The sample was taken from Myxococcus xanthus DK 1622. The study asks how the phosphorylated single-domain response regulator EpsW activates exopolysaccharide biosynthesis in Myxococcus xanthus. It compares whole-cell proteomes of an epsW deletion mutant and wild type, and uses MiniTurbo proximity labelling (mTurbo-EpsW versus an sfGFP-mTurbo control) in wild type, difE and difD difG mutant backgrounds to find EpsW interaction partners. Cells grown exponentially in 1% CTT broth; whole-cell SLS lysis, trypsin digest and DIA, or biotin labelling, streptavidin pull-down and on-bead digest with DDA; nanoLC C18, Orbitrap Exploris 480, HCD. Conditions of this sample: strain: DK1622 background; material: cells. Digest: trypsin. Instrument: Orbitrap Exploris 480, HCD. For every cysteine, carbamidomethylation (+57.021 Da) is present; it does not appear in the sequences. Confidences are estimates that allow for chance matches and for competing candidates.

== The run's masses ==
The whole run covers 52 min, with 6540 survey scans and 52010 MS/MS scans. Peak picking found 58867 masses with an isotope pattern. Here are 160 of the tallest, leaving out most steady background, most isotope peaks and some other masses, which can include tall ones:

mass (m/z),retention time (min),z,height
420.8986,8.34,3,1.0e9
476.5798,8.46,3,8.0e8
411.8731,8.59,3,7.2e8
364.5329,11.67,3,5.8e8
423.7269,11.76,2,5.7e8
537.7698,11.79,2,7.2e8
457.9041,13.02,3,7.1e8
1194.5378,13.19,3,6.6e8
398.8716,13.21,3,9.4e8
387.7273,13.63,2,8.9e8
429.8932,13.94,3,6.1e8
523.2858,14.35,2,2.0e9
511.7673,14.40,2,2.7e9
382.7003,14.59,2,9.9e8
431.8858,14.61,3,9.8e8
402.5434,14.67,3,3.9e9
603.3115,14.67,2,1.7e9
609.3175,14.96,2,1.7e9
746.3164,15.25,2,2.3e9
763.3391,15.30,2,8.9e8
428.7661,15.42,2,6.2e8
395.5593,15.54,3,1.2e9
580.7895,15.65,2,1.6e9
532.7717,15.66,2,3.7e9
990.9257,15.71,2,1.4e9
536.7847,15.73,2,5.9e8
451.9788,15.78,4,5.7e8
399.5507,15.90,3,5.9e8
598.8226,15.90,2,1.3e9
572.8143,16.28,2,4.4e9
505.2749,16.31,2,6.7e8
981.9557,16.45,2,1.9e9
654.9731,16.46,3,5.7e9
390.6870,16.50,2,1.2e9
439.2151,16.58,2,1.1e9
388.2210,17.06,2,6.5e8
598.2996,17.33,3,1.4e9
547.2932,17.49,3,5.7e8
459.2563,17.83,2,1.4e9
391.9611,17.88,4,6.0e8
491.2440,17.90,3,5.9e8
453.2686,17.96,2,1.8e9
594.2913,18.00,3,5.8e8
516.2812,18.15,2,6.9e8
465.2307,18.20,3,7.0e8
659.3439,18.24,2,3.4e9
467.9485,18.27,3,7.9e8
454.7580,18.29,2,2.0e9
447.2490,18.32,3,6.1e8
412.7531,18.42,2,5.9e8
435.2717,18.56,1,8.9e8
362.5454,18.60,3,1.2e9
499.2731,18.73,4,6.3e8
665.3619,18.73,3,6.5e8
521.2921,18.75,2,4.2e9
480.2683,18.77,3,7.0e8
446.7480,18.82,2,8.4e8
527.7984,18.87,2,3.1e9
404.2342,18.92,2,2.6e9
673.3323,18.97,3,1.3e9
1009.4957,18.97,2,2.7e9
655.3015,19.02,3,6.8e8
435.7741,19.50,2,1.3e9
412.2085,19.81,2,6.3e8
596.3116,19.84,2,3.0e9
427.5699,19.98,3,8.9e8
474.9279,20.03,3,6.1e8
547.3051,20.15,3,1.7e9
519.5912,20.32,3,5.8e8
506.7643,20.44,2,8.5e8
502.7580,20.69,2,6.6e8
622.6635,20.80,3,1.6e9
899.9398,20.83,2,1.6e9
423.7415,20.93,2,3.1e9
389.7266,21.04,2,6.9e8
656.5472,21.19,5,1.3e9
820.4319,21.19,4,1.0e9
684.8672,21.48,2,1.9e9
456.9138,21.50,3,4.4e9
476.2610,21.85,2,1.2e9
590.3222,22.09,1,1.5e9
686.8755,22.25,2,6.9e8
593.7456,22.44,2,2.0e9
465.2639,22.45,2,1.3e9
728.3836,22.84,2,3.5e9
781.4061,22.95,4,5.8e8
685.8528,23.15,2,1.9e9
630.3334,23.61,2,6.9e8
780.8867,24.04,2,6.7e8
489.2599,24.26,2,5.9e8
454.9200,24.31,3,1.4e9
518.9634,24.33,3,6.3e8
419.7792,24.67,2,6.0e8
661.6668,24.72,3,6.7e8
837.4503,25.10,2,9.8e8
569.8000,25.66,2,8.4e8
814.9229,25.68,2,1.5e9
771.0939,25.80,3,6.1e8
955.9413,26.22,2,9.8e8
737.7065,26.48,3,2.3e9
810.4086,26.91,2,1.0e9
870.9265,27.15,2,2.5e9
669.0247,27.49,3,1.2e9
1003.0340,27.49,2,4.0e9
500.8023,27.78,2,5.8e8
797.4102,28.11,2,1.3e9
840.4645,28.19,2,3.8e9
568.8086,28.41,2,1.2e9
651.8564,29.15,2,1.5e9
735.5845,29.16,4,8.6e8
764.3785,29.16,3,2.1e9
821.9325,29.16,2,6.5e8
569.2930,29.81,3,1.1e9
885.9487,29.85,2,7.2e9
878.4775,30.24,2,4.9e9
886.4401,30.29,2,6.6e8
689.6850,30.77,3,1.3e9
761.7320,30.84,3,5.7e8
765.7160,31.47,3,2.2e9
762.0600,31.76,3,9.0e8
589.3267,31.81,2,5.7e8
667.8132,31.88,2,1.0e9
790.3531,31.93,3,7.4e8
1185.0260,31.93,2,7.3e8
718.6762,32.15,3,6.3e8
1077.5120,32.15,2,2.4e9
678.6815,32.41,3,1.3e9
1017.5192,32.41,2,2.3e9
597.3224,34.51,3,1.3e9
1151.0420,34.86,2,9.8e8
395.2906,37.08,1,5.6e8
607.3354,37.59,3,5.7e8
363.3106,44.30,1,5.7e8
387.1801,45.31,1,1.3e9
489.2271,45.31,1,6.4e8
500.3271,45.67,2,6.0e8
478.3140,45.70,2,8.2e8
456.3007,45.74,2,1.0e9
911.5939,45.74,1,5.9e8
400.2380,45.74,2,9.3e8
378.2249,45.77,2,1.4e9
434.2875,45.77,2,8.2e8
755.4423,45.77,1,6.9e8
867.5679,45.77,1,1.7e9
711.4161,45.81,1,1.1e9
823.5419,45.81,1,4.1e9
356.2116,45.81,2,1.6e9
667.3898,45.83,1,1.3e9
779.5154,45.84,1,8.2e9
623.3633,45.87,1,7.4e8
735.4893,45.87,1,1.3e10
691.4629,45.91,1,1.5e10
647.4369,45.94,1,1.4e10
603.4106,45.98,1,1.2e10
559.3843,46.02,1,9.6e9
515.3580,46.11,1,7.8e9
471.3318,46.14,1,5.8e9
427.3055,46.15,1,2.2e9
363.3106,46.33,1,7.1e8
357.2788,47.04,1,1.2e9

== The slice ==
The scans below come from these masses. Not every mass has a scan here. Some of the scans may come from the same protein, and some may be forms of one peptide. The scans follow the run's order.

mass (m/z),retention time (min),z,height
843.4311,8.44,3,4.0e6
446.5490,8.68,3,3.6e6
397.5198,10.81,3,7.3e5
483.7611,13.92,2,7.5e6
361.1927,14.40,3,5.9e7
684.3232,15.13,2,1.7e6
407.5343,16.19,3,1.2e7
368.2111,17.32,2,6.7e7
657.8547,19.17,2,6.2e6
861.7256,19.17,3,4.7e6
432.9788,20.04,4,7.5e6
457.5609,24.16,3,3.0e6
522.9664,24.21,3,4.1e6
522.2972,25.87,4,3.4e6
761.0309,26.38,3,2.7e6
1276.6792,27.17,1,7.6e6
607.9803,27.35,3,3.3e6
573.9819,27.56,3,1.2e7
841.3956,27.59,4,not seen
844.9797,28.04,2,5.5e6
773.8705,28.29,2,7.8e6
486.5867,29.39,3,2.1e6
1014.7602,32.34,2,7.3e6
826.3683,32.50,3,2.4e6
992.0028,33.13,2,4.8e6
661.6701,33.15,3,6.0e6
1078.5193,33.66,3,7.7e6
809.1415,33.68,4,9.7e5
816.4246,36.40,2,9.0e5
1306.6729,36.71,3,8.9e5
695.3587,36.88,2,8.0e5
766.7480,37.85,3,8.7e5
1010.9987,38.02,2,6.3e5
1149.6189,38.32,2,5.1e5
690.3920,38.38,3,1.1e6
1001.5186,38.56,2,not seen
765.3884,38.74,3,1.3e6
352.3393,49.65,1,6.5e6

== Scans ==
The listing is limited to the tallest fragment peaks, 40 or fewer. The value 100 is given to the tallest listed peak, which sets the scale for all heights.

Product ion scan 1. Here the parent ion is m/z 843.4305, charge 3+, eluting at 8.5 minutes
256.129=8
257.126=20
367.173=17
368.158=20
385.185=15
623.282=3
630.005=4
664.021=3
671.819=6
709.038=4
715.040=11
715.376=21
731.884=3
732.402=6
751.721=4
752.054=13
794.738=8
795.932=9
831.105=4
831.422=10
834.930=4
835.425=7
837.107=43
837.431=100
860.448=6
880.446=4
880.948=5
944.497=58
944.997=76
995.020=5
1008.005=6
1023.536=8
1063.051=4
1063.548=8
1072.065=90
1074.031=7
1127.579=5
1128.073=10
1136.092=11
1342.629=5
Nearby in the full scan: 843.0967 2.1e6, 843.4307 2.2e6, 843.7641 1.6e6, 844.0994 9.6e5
Sequence: no peptide assigned

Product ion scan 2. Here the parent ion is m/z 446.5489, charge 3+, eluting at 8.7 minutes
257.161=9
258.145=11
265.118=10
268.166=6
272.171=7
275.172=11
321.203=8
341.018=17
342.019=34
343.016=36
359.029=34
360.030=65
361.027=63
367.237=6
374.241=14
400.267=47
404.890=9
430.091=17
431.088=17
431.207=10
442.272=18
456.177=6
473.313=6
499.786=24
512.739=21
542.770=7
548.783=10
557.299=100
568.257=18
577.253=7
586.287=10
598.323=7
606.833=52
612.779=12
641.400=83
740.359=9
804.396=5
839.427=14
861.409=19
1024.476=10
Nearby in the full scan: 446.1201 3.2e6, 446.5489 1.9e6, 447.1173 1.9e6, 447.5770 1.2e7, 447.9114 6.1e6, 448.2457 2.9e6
Sequence: ELAYTGGDVDAAR, probability 60%
Marked peaks:
431.207: y9 2+
512.739: y10 2+
861.409: y9
1024.476: y10

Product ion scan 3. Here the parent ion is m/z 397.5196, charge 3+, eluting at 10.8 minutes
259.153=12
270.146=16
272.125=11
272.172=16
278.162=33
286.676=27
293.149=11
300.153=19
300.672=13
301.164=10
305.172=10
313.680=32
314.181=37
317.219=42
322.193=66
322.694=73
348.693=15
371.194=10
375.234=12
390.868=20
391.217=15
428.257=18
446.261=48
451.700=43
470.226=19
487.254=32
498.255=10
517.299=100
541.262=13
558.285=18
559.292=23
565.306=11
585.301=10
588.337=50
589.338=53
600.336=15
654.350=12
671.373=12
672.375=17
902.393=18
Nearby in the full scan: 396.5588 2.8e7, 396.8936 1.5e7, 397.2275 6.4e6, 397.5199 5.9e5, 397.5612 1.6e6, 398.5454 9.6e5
Sequence: unidentified
Several fragments fit a peptide of similar m/z: KKDDLAAEVAK, 3+, precursor 396.56. Ions: y3 317.219, y4 446.261, b4 487.254, y5 517.299, y6 588.337, b5 600.336, b6 671.373

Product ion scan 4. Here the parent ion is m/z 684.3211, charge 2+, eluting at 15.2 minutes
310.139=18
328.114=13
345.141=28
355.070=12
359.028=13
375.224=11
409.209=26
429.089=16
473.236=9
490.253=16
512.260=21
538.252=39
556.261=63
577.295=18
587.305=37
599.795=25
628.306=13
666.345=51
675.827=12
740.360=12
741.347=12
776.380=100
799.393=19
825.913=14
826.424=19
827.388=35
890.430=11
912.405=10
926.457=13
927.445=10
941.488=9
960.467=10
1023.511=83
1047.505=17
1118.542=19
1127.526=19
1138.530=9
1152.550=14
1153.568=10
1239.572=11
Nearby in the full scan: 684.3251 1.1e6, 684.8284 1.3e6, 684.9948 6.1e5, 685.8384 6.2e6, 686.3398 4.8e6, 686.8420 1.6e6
Sequence: TNEPVSYSVSER, probability 90%
Marked peaks:
328.114: b3-NH3
345.141: b3
473.236: y4-NH3
512.260: y9 2+
577.295: y5
740.360: y6
827.388: y7
926.457: y8
1023.511: y9
1152.550: y10

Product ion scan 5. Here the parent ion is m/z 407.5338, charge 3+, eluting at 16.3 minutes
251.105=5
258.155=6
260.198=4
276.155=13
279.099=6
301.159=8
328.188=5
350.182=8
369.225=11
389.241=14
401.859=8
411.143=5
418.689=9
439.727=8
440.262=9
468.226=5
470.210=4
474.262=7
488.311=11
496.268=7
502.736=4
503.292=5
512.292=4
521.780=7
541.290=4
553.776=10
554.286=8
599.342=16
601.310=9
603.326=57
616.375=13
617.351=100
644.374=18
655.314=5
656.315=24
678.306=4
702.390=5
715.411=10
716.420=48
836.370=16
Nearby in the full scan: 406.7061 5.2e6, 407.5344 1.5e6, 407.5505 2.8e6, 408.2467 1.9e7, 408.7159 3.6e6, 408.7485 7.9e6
Sequence: NM[+15.9949]QDLVEDLK, probability 80%
Marked peaks:
260.198: y2
401.859: precursor-NH3 3+
553.776: y9 2+
603.326: y5
716.420: y6
Another precursor seems to contribute: VVEVLEK, 2+, precursor 408.25. Ions: y2 276.155, b3 328.188, y3 389.241, y4 488.311, y5 617.351

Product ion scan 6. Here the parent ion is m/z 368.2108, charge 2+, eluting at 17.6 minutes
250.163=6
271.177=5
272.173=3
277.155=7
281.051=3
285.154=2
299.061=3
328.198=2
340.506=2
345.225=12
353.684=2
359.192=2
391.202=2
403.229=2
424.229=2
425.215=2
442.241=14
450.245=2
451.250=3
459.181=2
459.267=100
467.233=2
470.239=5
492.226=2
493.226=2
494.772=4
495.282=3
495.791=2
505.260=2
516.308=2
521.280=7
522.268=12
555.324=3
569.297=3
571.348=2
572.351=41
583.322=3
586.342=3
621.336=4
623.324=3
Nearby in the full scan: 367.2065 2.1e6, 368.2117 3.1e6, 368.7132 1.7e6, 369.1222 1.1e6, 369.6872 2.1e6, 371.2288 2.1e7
Sequence: no peptide assigned

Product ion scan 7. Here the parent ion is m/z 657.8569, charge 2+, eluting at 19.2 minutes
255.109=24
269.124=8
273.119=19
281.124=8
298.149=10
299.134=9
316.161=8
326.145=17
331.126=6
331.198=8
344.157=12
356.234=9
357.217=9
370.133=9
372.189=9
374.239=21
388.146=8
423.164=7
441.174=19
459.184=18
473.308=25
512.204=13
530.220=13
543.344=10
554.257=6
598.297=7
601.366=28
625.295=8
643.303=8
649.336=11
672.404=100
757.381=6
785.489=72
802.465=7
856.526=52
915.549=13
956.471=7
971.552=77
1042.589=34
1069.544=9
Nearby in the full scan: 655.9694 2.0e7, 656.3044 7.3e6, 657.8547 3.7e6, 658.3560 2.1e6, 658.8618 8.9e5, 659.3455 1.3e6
Sequence: AGGSADALAQVQVK, probability 99%
Marked peaks:
255.109: b4-H2O
273.119: b4
316.161: a5
326.145: b5-H2O
331.126: int GSAD
344.157: b5
357.217: y3-NH3
374.239: y3
441.174: b6-H2O
459.184: b6
473.308: y4
530.220: b7
601.366: y5
625.295: b8-H2O
643.303: b8
649.336: precursor-NH3 2+
672.404: y6
785.489: y7
856.526: y8
971.552: y9
1042.589: y10

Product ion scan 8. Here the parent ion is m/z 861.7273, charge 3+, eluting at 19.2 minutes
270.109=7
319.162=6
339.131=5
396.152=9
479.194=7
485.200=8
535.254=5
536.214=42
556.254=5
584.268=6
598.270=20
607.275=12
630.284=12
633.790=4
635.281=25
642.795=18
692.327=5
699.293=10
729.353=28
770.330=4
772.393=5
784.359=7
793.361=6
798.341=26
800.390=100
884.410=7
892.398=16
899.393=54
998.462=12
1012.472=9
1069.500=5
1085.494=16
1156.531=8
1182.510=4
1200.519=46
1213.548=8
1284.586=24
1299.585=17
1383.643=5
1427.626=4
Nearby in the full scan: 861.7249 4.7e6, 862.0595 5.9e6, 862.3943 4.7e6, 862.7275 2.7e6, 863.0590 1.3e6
Sequence: RQETDVAPDGSGAVDSVTYVGCDGK, probability 99%
Marked peaks:
270.109: int PDG
319.162: y3
479.194: y4
485.200: int PDGSGA
535.254: b10 2+
536.214: y5
598.270: b12-H2O 2+
607.275: b12 2+
630.284: b5
633.790: b13-H2O 2+
635.281: y6
642.795: b13 2+
692.327: b14 2+
729.353: b6
772.393: a7
784.359: b16-H2O 2+
793.361: b16 2+
798.341: y7
800.390: b7
884.410: b18-H2O 2+
892.398: y18 2+
899.393: y8
998.462: y9
1012.472: b9
1069.500: b10
1085.494: y10
1156.531: b11
1182.510: y11-H2O
1200.519: y11
1213.548: b12
1284.586: b13
1299.585: y12
1383.643: b14

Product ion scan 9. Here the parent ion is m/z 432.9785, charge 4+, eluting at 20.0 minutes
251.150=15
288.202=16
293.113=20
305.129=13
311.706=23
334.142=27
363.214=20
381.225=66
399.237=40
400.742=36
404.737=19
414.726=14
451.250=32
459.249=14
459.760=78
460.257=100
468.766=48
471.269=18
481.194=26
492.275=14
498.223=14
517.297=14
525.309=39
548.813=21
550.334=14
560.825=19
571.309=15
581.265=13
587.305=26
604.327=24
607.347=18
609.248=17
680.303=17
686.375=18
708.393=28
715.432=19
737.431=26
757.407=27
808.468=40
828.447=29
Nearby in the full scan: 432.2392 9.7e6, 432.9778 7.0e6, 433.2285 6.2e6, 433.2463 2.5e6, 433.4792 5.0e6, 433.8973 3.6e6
Sequence: TSYEQAIQADLKPHK, probability 99%
Marked peaks:
293.113: int YE
311.706: y5 2+
334.142: b3-H2O
363.214: y3-H2O
381.225: y3
404.737: y7 2+
459.760: y8-H2O 2+
460.257: y8-NH3 2+
468.766: y8 2+
481.194: b4
525.309: y9 2+
560.825: y10 2+
609.248: b5
737.431: y6
808.468: y7
Another precursor seems to contribute: SAAELAAVQFHR, 3+, precursor 433.90. Ions: y3 459.249, y4 587.305, y5 686.375, y6 757.407, y7 828.447

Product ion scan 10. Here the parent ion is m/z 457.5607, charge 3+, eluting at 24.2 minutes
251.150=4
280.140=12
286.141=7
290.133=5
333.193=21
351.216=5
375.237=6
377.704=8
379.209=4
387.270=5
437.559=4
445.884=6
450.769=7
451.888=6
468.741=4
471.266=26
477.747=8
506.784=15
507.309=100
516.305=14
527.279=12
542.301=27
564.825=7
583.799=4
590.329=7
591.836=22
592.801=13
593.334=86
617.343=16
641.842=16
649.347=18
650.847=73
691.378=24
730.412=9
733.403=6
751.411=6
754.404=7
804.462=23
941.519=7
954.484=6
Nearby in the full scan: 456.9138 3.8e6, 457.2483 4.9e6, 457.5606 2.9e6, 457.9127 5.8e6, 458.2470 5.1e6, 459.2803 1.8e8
Sequence: WMVAEHTFRPP, probability 90%
Marked peaks:
290.133: a2
351.216: y3-H2O
377.704: y6 2+
451.888: precursor-NH3 3+
468.741: y8-H2O 2+
477.747: y8 2+
527.279: y9 2+
583.799: y10-H2O 2+
592.801: y10 2+
617.343: y5
754.404: y6
954.484: y8

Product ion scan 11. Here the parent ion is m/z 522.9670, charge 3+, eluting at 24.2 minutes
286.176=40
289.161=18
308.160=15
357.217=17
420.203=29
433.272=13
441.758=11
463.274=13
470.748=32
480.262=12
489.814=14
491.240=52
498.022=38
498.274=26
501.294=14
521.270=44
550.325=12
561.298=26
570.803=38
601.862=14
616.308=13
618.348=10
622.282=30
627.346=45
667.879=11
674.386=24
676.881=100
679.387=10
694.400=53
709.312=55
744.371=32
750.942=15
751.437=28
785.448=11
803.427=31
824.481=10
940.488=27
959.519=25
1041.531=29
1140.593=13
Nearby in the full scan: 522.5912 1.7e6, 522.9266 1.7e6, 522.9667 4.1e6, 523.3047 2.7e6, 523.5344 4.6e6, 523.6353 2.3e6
Sequence: TIVLVTHELGTVER, probability 99%
Marked peaks:
470.748: y8 2+
521.270: y9 2+
561.298: y5
570.803: y10 2+
618.348: y11-H2O 2+
627.346: y11 2+
667.879: y12-H2O 2+
674.386: y6
676.881: y12 2+
803.427: y7
940.488: y8
1041.531: y9
1140.593: y10

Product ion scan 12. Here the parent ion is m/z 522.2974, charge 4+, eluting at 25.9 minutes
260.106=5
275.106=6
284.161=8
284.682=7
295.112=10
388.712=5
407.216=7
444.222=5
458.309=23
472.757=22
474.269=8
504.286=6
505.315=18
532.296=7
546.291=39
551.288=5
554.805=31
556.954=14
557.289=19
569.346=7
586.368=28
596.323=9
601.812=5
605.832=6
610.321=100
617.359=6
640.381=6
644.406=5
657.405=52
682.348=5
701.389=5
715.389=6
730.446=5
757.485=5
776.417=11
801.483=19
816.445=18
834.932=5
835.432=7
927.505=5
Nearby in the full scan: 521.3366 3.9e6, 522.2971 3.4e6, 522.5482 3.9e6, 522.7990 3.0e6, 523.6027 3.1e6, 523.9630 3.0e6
Sequence: LRPSANHPAFQPLAQGLLR, probability 90%
Marked peaks:
388.712: b7 2+
407.216: b11 3+
444.222: int PAFQ
458.309: y4
472.757: b9 2+
546.291: b10 2+
569.346: y5-NH3
586.368: y5
601.812: b11-NH3 2+
610.321: b11 2+
640.381: y6-NH3
657.405: y6
715.389: b13 2+
776.417: b7
834.932: b16-NH3 2+
835.432: b16-NH3 2+ 13C

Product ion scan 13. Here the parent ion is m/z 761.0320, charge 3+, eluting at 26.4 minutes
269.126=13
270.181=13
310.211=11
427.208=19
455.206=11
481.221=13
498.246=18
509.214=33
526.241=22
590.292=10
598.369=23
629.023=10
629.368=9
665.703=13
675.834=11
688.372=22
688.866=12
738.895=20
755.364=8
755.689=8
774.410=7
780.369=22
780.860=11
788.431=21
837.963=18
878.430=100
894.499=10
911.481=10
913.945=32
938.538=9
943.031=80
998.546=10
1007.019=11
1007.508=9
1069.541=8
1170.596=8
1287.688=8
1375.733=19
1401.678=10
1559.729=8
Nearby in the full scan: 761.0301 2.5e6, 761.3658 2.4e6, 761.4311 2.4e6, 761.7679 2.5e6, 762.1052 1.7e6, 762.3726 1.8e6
Sequence: GPNWAPVSACATSAHAIGEAWK, probability 90%
Marked peaks:
269.126: b3
427.208: a4
455.206: b4
498.246: a5
509.214: b5-NH3
526.241: b5
590.292: y5
755.364: precursor-NH3 3+
774.410: y7
780.369: y15 2+
780.860: b16-H2O 2+
878.430: y17 2+
911.481: y8
913.945: y18 2+
1069.541: y10
1170.596: y11
1401.678: y13
1559.729: y15

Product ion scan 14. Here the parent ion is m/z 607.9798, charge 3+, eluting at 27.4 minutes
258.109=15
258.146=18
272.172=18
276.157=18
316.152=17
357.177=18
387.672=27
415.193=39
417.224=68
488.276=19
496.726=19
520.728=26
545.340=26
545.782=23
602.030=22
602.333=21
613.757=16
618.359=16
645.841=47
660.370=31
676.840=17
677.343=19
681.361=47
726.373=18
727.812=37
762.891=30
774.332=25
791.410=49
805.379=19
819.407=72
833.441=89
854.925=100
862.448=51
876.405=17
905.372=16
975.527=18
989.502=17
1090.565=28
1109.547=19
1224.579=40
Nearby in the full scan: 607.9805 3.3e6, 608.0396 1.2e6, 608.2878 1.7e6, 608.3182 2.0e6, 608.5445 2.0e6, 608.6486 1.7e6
Sequence: IAGEVKDFEPEAFIEK, probability 99%
Marked peaks:
258.109: int AGE
258.146: y2-H2O
276.157: y2
357.177: int AGEV
417.224: y7 2+
676.840: y11 2+
677.343: y11 2+ 13C
726.373: y12 2+
819.407: y14 2+
833.441: y7
854.925: y15 2+
989.502: b9
1109.547: y9
1224.579: y10

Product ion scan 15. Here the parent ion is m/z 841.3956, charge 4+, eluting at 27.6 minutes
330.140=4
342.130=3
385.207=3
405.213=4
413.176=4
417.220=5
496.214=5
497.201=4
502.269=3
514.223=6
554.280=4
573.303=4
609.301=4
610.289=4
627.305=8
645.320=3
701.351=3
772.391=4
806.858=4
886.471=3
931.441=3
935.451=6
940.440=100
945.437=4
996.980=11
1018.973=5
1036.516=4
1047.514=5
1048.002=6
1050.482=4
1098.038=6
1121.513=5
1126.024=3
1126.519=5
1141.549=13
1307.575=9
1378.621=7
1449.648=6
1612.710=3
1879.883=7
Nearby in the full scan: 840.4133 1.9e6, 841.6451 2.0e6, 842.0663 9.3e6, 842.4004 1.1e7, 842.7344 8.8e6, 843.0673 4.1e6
Sequence: LALQSAGMNPEDVGYINAHGTSTPFNDANETK, probability 60%
Marked peaks:
772.391: b8
1018.973: y19 2+
1126.024: y21 2+
1126.519: y21 2+ 13C
1307.575: y12-NH3
Another precursor seems to contribute: NQSTTIPGLYAAGEADYAFHGANR, 3+, precursor 842.06. Ions: b3 330.140, y4 417.220, y5 554.280, b6 645.320, y6 701.351, y8 935.451, y9 1050.482, y10 1121.513, y13 1378.621, y14 1449.648, y15 1612.710, y18 1879.883

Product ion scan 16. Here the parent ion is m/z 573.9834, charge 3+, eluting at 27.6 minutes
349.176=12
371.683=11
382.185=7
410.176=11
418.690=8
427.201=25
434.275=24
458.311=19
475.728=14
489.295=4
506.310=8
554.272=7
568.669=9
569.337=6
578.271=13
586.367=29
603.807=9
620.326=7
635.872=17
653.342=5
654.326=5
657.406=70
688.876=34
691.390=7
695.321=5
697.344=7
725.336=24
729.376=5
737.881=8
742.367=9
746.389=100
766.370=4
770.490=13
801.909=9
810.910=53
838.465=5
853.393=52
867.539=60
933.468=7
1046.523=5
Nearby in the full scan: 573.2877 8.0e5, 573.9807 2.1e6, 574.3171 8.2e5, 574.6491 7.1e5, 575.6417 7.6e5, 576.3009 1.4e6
Compared with scan 12, this peptide measures about 366.23 Da lighter. The peaks in common include that scan's y4, y5 and y6. Shifted by that mass, divided by the ion's charge: that scan's b7 to 410.176 (b4 here), b11 2+ to 427.201 (b8 2+ here).
Sequence: SANHPAFQPLAQGLLR, probability 99%
Marked peaks:
382.185: a4
410.176: b4
418.690: b8-NH3 2+
427.201: b8 2+
434.275: y8 2+
458.311: y4
475.728: b9 2+
569.337: y5-NH3
578.271: b6
586.367: y5
657.406: y6
697.344: a7
725.336: b7
770.490: y7
853.393: b8
867.539: y8

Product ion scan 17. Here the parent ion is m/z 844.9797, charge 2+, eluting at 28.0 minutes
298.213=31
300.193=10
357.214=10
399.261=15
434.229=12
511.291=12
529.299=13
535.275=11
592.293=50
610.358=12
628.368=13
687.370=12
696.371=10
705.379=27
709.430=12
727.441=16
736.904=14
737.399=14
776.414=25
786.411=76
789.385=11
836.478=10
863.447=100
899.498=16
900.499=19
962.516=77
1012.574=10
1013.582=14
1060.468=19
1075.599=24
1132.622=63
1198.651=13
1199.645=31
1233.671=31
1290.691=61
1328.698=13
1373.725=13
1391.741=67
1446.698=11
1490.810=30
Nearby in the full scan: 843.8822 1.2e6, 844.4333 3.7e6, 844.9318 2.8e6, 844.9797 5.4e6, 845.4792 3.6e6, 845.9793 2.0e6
Sequence: VVVTGTGLVSALGTGTEK, probability 90%
Marked peaks:
298.213: b3
300.193: int VVT
357.214: int VVTG
399.261: b4
434.229: y4
529.299: y11-H2O 2+
535.275: y5
592.293: y6
687.370: y7-H2O
696.371: y15 2+
705.379: y7
709.430: b8-H2O
727.441: b8
736.904: y16-H2O 2+
737.399: y16-NH3 2+
776.414: y8
863.447: y9
962.516: y10
1075.599: y11
1132.622: y12
1233.671: y13
1290.691: y14
1373.725: y15-H2O
1391.741: y15
1490.810: y16

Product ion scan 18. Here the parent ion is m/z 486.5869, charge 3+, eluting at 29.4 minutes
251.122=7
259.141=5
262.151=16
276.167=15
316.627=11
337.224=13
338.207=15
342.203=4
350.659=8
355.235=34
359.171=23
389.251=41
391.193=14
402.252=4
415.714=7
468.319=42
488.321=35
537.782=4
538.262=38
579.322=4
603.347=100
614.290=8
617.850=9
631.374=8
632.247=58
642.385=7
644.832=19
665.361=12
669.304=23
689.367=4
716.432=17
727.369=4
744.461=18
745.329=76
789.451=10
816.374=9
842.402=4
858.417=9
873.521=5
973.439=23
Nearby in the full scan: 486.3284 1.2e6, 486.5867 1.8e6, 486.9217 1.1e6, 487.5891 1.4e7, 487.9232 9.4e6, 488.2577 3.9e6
Sequence: IKDTLAFMFESR, probability 90%
Marked peaks:
262.151: y2
391.193: y3
538.262: y4
642.385: b6
669.304: y5
789.451: b7
816.374: y6

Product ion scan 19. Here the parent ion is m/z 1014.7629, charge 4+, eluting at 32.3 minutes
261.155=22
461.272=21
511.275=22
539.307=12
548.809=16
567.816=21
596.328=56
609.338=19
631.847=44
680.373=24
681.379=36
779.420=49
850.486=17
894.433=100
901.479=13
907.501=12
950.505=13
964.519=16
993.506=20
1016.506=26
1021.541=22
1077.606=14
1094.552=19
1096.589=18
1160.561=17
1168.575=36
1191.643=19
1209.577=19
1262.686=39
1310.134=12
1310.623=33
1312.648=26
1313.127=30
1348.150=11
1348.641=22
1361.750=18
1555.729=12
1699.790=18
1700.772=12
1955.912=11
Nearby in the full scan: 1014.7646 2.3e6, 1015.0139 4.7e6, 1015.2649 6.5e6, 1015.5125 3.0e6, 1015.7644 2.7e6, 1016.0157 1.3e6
Sequence: no confident match

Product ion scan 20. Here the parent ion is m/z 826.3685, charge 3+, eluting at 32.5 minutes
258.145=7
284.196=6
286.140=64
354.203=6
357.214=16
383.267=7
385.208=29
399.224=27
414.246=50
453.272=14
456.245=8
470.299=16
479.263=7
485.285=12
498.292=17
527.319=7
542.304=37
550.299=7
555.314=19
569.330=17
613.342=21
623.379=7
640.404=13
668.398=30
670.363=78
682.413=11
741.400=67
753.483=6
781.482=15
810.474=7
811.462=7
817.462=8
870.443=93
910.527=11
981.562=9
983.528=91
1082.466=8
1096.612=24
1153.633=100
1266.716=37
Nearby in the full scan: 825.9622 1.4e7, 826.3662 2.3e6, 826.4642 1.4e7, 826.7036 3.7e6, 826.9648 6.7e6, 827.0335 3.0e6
Sequence: FAMETPALQQDYDACWAGFQK, probability 60%
Marked peaks:
258.145: y2-NH3
479.263: y4
550.299: y5
1082.466: y9

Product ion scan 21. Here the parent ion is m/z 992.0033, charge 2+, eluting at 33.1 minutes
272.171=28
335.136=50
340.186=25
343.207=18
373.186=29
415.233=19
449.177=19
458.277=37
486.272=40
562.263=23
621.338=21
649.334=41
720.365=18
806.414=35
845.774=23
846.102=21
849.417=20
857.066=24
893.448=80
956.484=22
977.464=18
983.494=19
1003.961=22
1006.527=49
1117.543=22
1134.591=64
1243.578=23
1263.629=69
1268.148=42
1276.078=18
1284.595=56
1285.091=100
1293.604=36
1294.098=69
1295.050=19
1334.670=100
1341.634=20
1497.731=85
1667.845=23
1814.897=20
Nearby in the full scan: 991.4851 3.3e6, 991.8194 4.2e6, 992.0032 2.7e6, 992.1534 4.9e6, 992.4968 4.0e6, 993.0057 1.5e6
Sequence: APFGLYAEQLSGSAFTAPR, probability 99%
Marked peaks:
272.171: y2
343.207: y3
373.186: b4
415.233: int PFGL
458.277: a5
486.272: b5
621.338: a6
649.334: b6
720.365: b7
806.414: y8
849.417: b8
893.448: y9
956.484: y18 2+
977.464: b9
983.494: precursor-NH3 2+
1006.527: y10
1134.591: y11
1263.629: y12
1334.670: y13
1497.731: y14
1667.845: y16
1814.897: y17

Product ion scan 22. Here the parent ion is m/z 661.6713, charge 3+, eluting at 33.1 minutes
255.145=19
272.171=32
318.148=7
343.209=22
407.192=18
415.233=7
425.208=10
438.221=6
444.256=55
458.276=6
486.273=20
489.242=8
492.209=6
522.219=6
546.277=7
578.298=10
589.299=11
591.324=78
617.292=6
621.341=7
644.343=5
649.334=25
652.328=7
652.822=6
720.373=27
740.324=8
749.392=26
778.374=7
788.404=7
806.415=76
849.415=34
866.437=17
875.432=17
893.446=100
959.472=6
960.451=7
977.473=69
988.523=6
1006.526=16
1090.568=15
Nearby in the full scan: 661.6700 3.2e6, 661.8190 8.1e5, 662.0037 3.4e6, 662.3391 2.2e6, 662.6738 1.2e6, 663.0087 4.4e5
The same neutral mass as scan 21, at another charge and at about the same time. Recurring here: scan 21's b7, b8, b9, y2, y3, y8, y9 and y10.
Sequence: APFGLYAEQLSGSAFTAPR, probability 99%
Marked peaks:
255.145: y2-NH3
272.171: y2
343.209: y3
407.192: int SAFT
415.233: int PFGL
438.221: y9-H2O 2+
444.256: y4
458.276: a5
486.273: b5
492.209: int YAEQ
578.298: int PFGLY
591.324: y5
621.341: a6
649.334: b6
720.373: b7
749.392: y7
788.404: y8-H2O
806.415: y8
849.415: b8
875.432: y9-H2O
893.446: y9
960.451: b9-NH3
977.473: b9
988.523: y10-H2O
1006.526: y10

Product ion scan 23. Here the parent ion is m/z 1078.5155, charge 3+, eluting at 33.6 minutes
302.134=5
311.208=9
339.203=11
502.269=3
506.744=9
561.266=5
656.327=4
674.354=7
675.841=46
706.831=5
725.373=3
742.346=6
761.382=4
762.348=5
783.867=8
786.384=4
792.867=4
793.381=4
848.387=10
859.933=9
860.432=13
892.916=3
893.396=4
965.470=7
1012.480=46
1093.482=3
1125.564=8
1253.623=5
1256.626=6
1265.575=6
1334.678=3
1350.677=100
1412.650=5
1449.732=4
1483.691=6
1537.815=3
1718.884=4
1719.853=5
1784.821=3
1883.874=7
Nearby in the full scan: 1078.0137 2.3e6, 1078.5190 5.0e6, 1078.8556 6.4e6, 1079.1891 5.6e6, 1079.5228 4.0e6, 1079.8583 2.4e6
Sequence: TAPGAYLSGFGNEFATEAVPGALPEGQNSPQR, probability 90%
Marked peaks:
302.134: int ATE
339.203: int PGAL
502.269: int PGAYL
506.744: y9 2+
561.266: b6
674.354: b7
675.841: y13 2+
725.373: y14 2+
761.382: b8
786.384: y7
965.470: b10
1012.480: y9
1125.564: y10
1253.623: y12
1265.575: b13
1350.677: y13
1412.650: b14
1449.732: y14
1483.691: b15
1784.821: b18
1883.874: b19

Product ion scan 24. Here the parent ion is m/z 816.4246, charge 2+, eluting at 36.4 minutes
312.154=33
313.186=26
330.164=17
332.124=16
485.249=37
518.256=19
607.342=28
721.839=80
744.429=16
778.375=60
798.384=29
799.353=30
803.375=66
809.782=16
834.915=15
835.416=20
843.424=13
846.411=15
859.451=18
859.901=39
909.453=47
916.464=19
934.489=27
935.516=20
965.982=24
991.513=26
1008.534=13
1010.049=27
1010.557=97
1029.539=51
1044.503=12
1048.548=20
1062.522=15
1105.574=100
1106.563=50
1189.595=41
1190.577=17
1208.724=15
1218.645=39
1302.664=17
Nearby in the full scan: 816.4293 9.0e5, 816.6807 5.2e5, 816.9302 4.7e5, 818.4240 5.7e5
Sequence: ISELCGLDLLDIDR, probability 90%
Marked peaks:
312.154: b3-H2O
330.164: b3
518.256: y4
744.429: y6
859.451: y7
1029.539: y9
1189.595: y10
1302.664: y11

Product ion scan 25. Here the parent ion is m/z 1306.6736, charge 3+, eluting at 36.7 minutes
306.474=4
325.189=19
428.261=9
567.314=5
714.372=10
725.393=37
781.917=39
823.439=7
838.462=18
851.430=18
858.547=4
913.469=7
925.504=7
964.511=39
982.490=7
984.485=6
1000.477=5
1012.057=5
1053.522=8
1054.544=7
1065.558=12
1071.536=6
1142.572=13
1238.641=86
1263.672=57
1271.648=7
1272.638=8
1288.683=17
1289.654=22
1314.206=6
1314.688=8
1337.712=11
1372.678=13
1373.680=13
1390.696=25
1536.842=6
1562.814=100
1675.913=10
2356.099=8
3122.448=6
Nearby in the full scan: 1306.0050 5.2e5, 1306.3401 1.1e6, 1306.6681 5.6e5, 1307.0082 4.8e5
Sequence: EAISLAEAQSAAFTPPALTEGGGALPQVPSESLPAEGPVR at M+2, probability 90%
Marked peaks:
325.189: int PQV
428.261: y4
567.314: b6-H2O
714.372: b7
725.393: y7
781.917: y15 2+
838.462: y8
913.469: b9
925.504: y9
982.490: b10-H2O
1000.477: b10
1053.522: b11-H2O
1054.544: y10
1065.558: y22-H2O 2+
1071.536: b11
1142.572: b12
1238.641: y12
1263.672: y26 2+
1271.648: b13-H2O
1289.654: b13
1314.206: y27 2+
1337.712: y13
1372.678: b14-H2O
1373.680: b14-NH3
1390.696: b14
1562.814: y15
1675.913: y16

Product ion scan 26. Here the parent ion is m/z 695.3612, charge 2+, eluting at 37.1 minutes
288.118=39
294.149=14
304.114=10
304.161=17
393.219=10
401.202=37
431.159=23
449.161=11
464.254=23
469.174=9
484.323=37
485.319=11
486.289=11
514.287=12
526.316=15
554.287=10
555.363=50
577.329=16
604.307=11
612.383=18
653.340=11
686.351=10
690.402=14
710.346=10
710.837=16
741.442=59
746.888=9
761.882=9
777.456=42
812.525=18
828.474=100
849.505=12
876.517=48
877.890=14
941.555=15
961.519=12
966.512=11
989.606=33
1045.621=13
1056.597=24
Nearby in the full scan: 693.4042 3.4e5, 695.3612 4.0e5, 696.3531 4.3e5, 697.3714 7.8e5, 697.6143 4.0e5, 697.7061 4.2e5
Sequence: EGFDLSWAPLVR, probability 99%
Marked peaks:
431.159: b4-H2O
449.161: b4
484.323: y4
555.363: y5
686.351: precursor-H2O 2+
741.442: y6
828.474: y7
941.555: y8
1056.597: y9

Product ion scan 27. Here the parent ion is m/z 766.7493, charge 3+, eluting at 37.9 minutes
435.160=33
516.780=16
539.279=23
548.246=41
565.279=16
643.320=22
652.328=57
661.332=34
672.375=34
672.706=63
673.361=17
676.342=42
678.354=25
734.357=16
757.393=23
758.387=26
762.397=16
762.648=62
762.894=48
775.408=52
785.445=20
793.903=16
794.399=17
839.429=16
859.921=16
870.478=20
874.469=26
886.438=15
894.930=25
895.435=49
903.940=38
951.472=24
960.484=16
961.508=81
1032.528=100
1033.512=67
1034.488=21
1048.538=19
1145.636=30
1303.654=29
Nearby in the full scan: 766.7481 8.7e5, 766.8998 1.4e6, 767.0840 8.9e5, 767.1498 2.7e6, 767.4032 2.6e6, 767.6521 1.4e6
Sequence: LATLVTDAPLPGTSSLEDLAWK, probability 60%
Marked peaks:
643.320: y12-H2O 2+
652.328: y12 2+
757.393: y14 2+
785.445: b8
874.469: y7
961.508: y8
1048.538: y9
1303.654: y12
Another precursor seems to contribute: QHDALLGAEDPKLSEMALLASVVHTYQK, 4+, precursor 766.90. Ions: y4 539.279, y5 676.342, b6 678.354, y6 775.408, y10 1145.636

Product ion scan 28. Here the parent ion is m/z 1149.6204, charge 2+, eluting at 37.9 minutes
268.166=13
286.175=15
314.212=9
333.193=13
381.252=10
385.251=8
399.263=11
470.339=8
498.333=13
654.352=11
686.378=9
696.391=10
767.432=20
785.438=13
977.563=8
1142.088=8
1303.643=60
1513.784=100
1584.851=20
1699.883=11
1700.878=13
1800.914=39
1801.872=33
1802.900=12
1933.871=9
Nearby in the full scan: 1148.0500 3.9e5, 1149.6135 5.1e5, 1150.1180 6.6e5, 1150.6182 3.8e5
Sequence: LATLVTDAPLPGTSSLEDLAWK, probability 90%
Marked peaks:
268.166: b3-H2O
286.175: b3
314.212: int TLV
333.193: y2
381.252: b4-H2O
399.263: b4
470.339: a5
498.333: b5
696.391: b7-H2O
767.432: b8-H2O
785.438: b8
977.563: b10-H2O
1303.643: y12
1513.784: y14
1584.851: y15
1699.883: y16
1700.878: y16 13C
1800.914: y17

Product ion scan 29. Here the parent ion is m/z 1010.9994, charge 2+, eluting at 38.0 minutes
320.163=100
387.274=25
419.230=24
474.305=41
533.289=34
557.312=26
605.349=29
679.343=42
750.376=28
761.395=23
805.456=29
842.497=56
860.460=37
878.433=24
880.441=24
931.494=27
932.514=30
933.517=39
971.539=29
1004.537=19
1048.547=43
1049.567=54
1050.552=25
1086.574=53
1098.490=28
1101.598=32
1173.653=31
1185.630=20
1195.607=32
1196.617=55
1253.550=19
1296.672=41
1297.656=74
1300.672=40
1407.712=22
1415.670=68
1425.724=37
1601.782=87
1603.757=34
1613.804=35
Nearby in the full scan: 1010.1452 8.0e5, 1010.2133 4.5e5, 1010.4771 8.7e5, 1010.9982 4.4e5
Sequence: TAFVWDDVDEPMQVVLR at M+1, probability 99%
Marked peaks:
320.163: b3
387.274: y3
419.230: b4
842.497: y7
971.539: y8
1086.574: y9
1185.630: y10
1300.672: y11
1415.670: y12
1601.782: y13

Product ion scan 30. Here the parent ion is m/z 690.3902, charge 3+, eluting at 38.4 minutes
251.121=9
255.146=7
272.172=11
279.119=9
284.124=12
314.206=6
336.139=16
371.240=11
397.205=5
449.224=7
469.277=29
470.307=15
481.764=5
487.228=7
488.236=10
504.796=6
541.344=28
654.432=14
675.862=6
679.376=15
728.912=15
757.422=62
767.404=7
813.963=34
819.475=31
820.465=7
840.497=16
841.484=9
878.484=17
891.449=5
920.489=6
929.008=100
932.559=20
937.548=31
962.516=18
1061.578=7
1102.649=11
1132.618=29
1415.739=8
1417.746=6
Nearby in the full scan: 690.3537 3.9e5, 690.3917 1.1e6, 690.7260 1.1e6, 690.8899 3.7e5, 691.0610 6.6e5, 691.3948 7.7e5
Sequence: LVTELGVLDVAPGEIAVVPR with a sodium ion in place of a proton (+21.982 Da) (unlocalised), probability 90%
Marked peaks:
255.146: y2-NH3
272.172: y2
284.124: int PGE
314.206: b3
371.240: y3
397.205: int PGEI
469.277: y9 2+
470.307: y4
504.796: y10 2+
541.344: y5
654.432: y6
679.376: y13 2+
728.912: y14 2+
757.422: y15 2+
813.963: y16 2+
840.497: y8
878.484: y17 2+
920.489: y18-NH3 2+
929.008: y18 2+
937.548: y9
962.516: b9
1061.578: b10
1132.618: b11
1415.739: b14

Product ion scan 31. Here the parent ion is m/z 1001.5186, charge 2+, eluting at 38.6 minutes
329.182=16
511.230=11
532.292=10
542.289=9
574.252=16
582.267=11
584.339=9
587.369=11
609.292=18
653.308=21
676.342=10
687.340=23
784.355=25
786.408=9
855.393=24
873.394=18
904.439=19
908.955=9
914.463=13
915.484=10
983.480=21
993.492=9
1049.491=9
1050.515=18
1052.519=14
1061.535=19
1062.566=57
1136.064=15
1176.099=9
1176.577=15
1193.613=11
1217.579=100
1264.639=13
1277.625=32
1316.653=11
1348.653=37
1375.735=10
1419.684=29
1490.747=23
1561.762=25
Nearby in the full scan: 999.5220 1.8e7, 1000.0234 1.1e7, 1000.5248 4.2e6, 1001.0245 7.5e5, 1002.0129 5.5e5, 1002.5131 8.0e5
Sequence: no confident match

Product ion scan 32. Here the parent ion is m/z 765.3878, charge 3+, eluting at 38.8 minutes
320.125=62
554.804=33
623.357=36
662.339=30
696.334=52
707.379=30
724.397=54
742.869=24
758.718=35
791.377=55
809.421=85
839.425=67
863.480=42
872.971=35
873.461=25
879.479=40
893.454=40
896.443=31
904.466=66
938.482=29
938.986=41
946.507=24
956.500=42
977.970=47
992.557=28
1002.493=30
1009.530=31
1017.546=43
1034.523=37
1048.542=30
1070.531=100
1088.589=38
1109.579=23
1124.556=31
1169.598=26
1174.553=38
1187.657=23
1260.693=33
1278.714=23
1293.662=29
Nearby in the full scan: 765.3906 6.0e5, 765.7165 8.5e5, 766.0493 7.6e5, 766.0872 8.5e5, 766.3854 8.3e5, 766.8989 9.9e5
Sequence: VSGGLHGVGVTCVNFLSEWFK at M+1, probability 90%
Marked peaks:
696.334: y5
707.379: b8
742.869: b15 2+
809.421: y6
863.480: b10
938.482: y7-H2O
946.507: b11-H2O
956.500: y7
1070.531: y8
1124.556: b12
1169.598: y9
Another precursor seems to contribute: KTPSAQPGEIVVALIEDEATVK, 3+, precursor 765.76. Ions: y6 662.339, y7 791.377, b9 896.443, y8 904.466, b10 1009.530, y9 1017.546, y10 1088.589, y11 1187.657, b13 1278.714

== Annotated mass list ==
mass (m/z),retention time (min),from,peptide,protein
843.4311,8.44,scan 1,unassigned,-
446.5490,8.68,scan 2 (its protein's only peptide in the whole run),ELAYTGGDVDAAR (uncertain),"Enoyl-CoA hydratase/isomerase family protein (Q1D045), if the peptide is right (rests on one peptide)"
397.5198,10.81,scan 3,unassigned,-
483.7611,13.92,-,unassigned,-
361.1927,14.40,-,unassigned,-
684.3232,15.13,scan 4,TNEPVSYSVSER,AMIN domain-containing protein (Q1D8U9)
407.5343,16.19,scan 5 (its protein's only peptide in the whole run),NM[+15.9949]QDLVEDLK (uncertain),"KRT6B of Homo sapiens (or a close relative), a contaminant, if the peptide is right (rests on one peptide)"
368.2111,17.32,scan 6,unassigned,-
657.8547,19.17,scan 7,AGGSADALAQVQVK,Lipoprotein (Q1D463)
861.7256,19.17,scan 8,RQETDVAPDGSGAVDSVTYVGCDGK,Lipoprotein (Q1D463)
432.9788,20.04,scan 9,TSYEQAIQADLKPHK,hmgA
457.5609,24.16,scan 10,WMVAEHTFRPP,hmgA
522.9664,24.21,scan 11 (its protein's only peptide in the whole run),TIVLVTHELGTVER,rfbB (rests on one peptide)
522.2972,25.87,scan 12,LRPSANHPAFQPLAQGLLR,hmgA
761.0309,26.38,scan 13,GPNWAPVSACATSAHAIGEAWK,fabF
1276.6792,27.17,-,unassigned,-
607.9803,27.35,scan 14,IAGEVKDFEPEAFIEK,fabF
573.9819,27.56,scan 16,SANHPAFQPLAQGLLR,hmgA
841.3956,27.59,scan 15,LALQSAGMNPEDVGYINAHGTSTPFNDANETK (uncertain),"fabF, if the peptide is right"
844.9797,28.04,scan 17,VVVTGTGLVSALGTGTEK,fabF
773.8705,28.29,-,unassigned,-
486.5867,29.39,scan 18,IKDTLAFMFESR,hmgA
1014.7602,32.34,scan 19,unassigned,-
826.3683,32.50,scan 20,FAMETPALQQDYDACWAGFQK (uncertain),"hmgA, if the peptide is right"
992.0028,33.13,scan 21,APFGLYAEQLSGSAFTAPR,hmgA
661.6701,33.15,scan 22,APFGLYAEQLSGSAFTAPR,hmgA
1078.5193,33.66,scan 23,TAPGAYLSGFGNEFATEAVPGALPEGQNSPQR,hmgA
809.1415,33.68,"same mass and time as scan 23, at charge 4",TAPGAYLSGFGNEFATEAVPGALPEGQNSPQR,hmgA
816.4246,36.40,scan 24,ISELCGLDLLDIDR,xerC
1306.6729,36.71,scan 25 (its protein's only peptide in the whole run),EAISLAEAQSAAFTPPALTEGGGALPQVPSESLPAEGPVR at M+2,rfbB (rests on one peptide)
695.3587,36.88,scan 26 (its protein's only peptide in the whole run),EGFDLSWAPLVR,Non-ribosomal peptide synthetase (Q1D593) (rests on one peptide)
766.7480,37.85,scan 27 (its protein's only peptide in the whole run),LATLVTDAPLPGTSSLEDLAWK (uncertain),"5'-3' exonuclease family protein (Q1DFG4), if the peptide is right (rests on one peptide)"
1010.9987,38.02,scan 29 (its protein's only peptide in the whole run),TAFVWDDVDEPMQVVLR at M+1,Non-ribosomal peptide synthetase (Q1D593) (rests on one peptide)
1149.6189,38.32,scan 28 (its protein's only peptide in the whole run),LATLVTDAPLPGTSSLEDLAWK,5'-3' exonuclease family protein (Q1DFG4) (rests on one peptide)
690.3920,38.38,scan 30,LVTELGVLDVAPGEIAVVPR + a sodium ion in place of a proton (+21.982 Da) (site open),hmgA
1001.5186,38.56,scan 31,unassigned,-
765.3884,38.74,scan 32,VSGGLHGVGVTCVNFLSEWFK at M+1,gyrB
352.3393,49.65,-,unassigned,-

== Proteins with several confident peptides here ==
- Scans 7 and 8: 2 peptides of Lipoprotein (MXAN_4387, Q1D463). These scans cover residues 13-26 and 99-123 of its 159 residues.
- Scans 9, 10, 12, 16, 18, 21, 22, 23 and 30: 8 peptides of Homogentisate 1,2-dioxygenase (hmgA, Q1D8L9). These scans cover residues 9-59, 70-88, 169-188, 325-335 and 379-405 of its 437 residues. Scan 20 may belong here too.
- Scans 11 and 25: 2 peptides of O-antigen export system ATP-binding protein RfbB (rfbB, Q50863). These scans cover residues 208-221 and 249-288 of its 437 residues.
- Scans 13, 14 and 17: 3 peptides of 3-oxoacyl-[acyl-carrier-protein] synthase 2 (fabF, Q1D343). These scans cover residues 6-23, 50-65 and 160-181 of its 417 residues. Scan 15 may belong here too.
- Scans 26 and 29: 2 peptides of Non-ribosomal peptide synthetase (MXAN_4000, Q1D593). These scans cover residues 64-80 and 113-124 of its 4528 residues.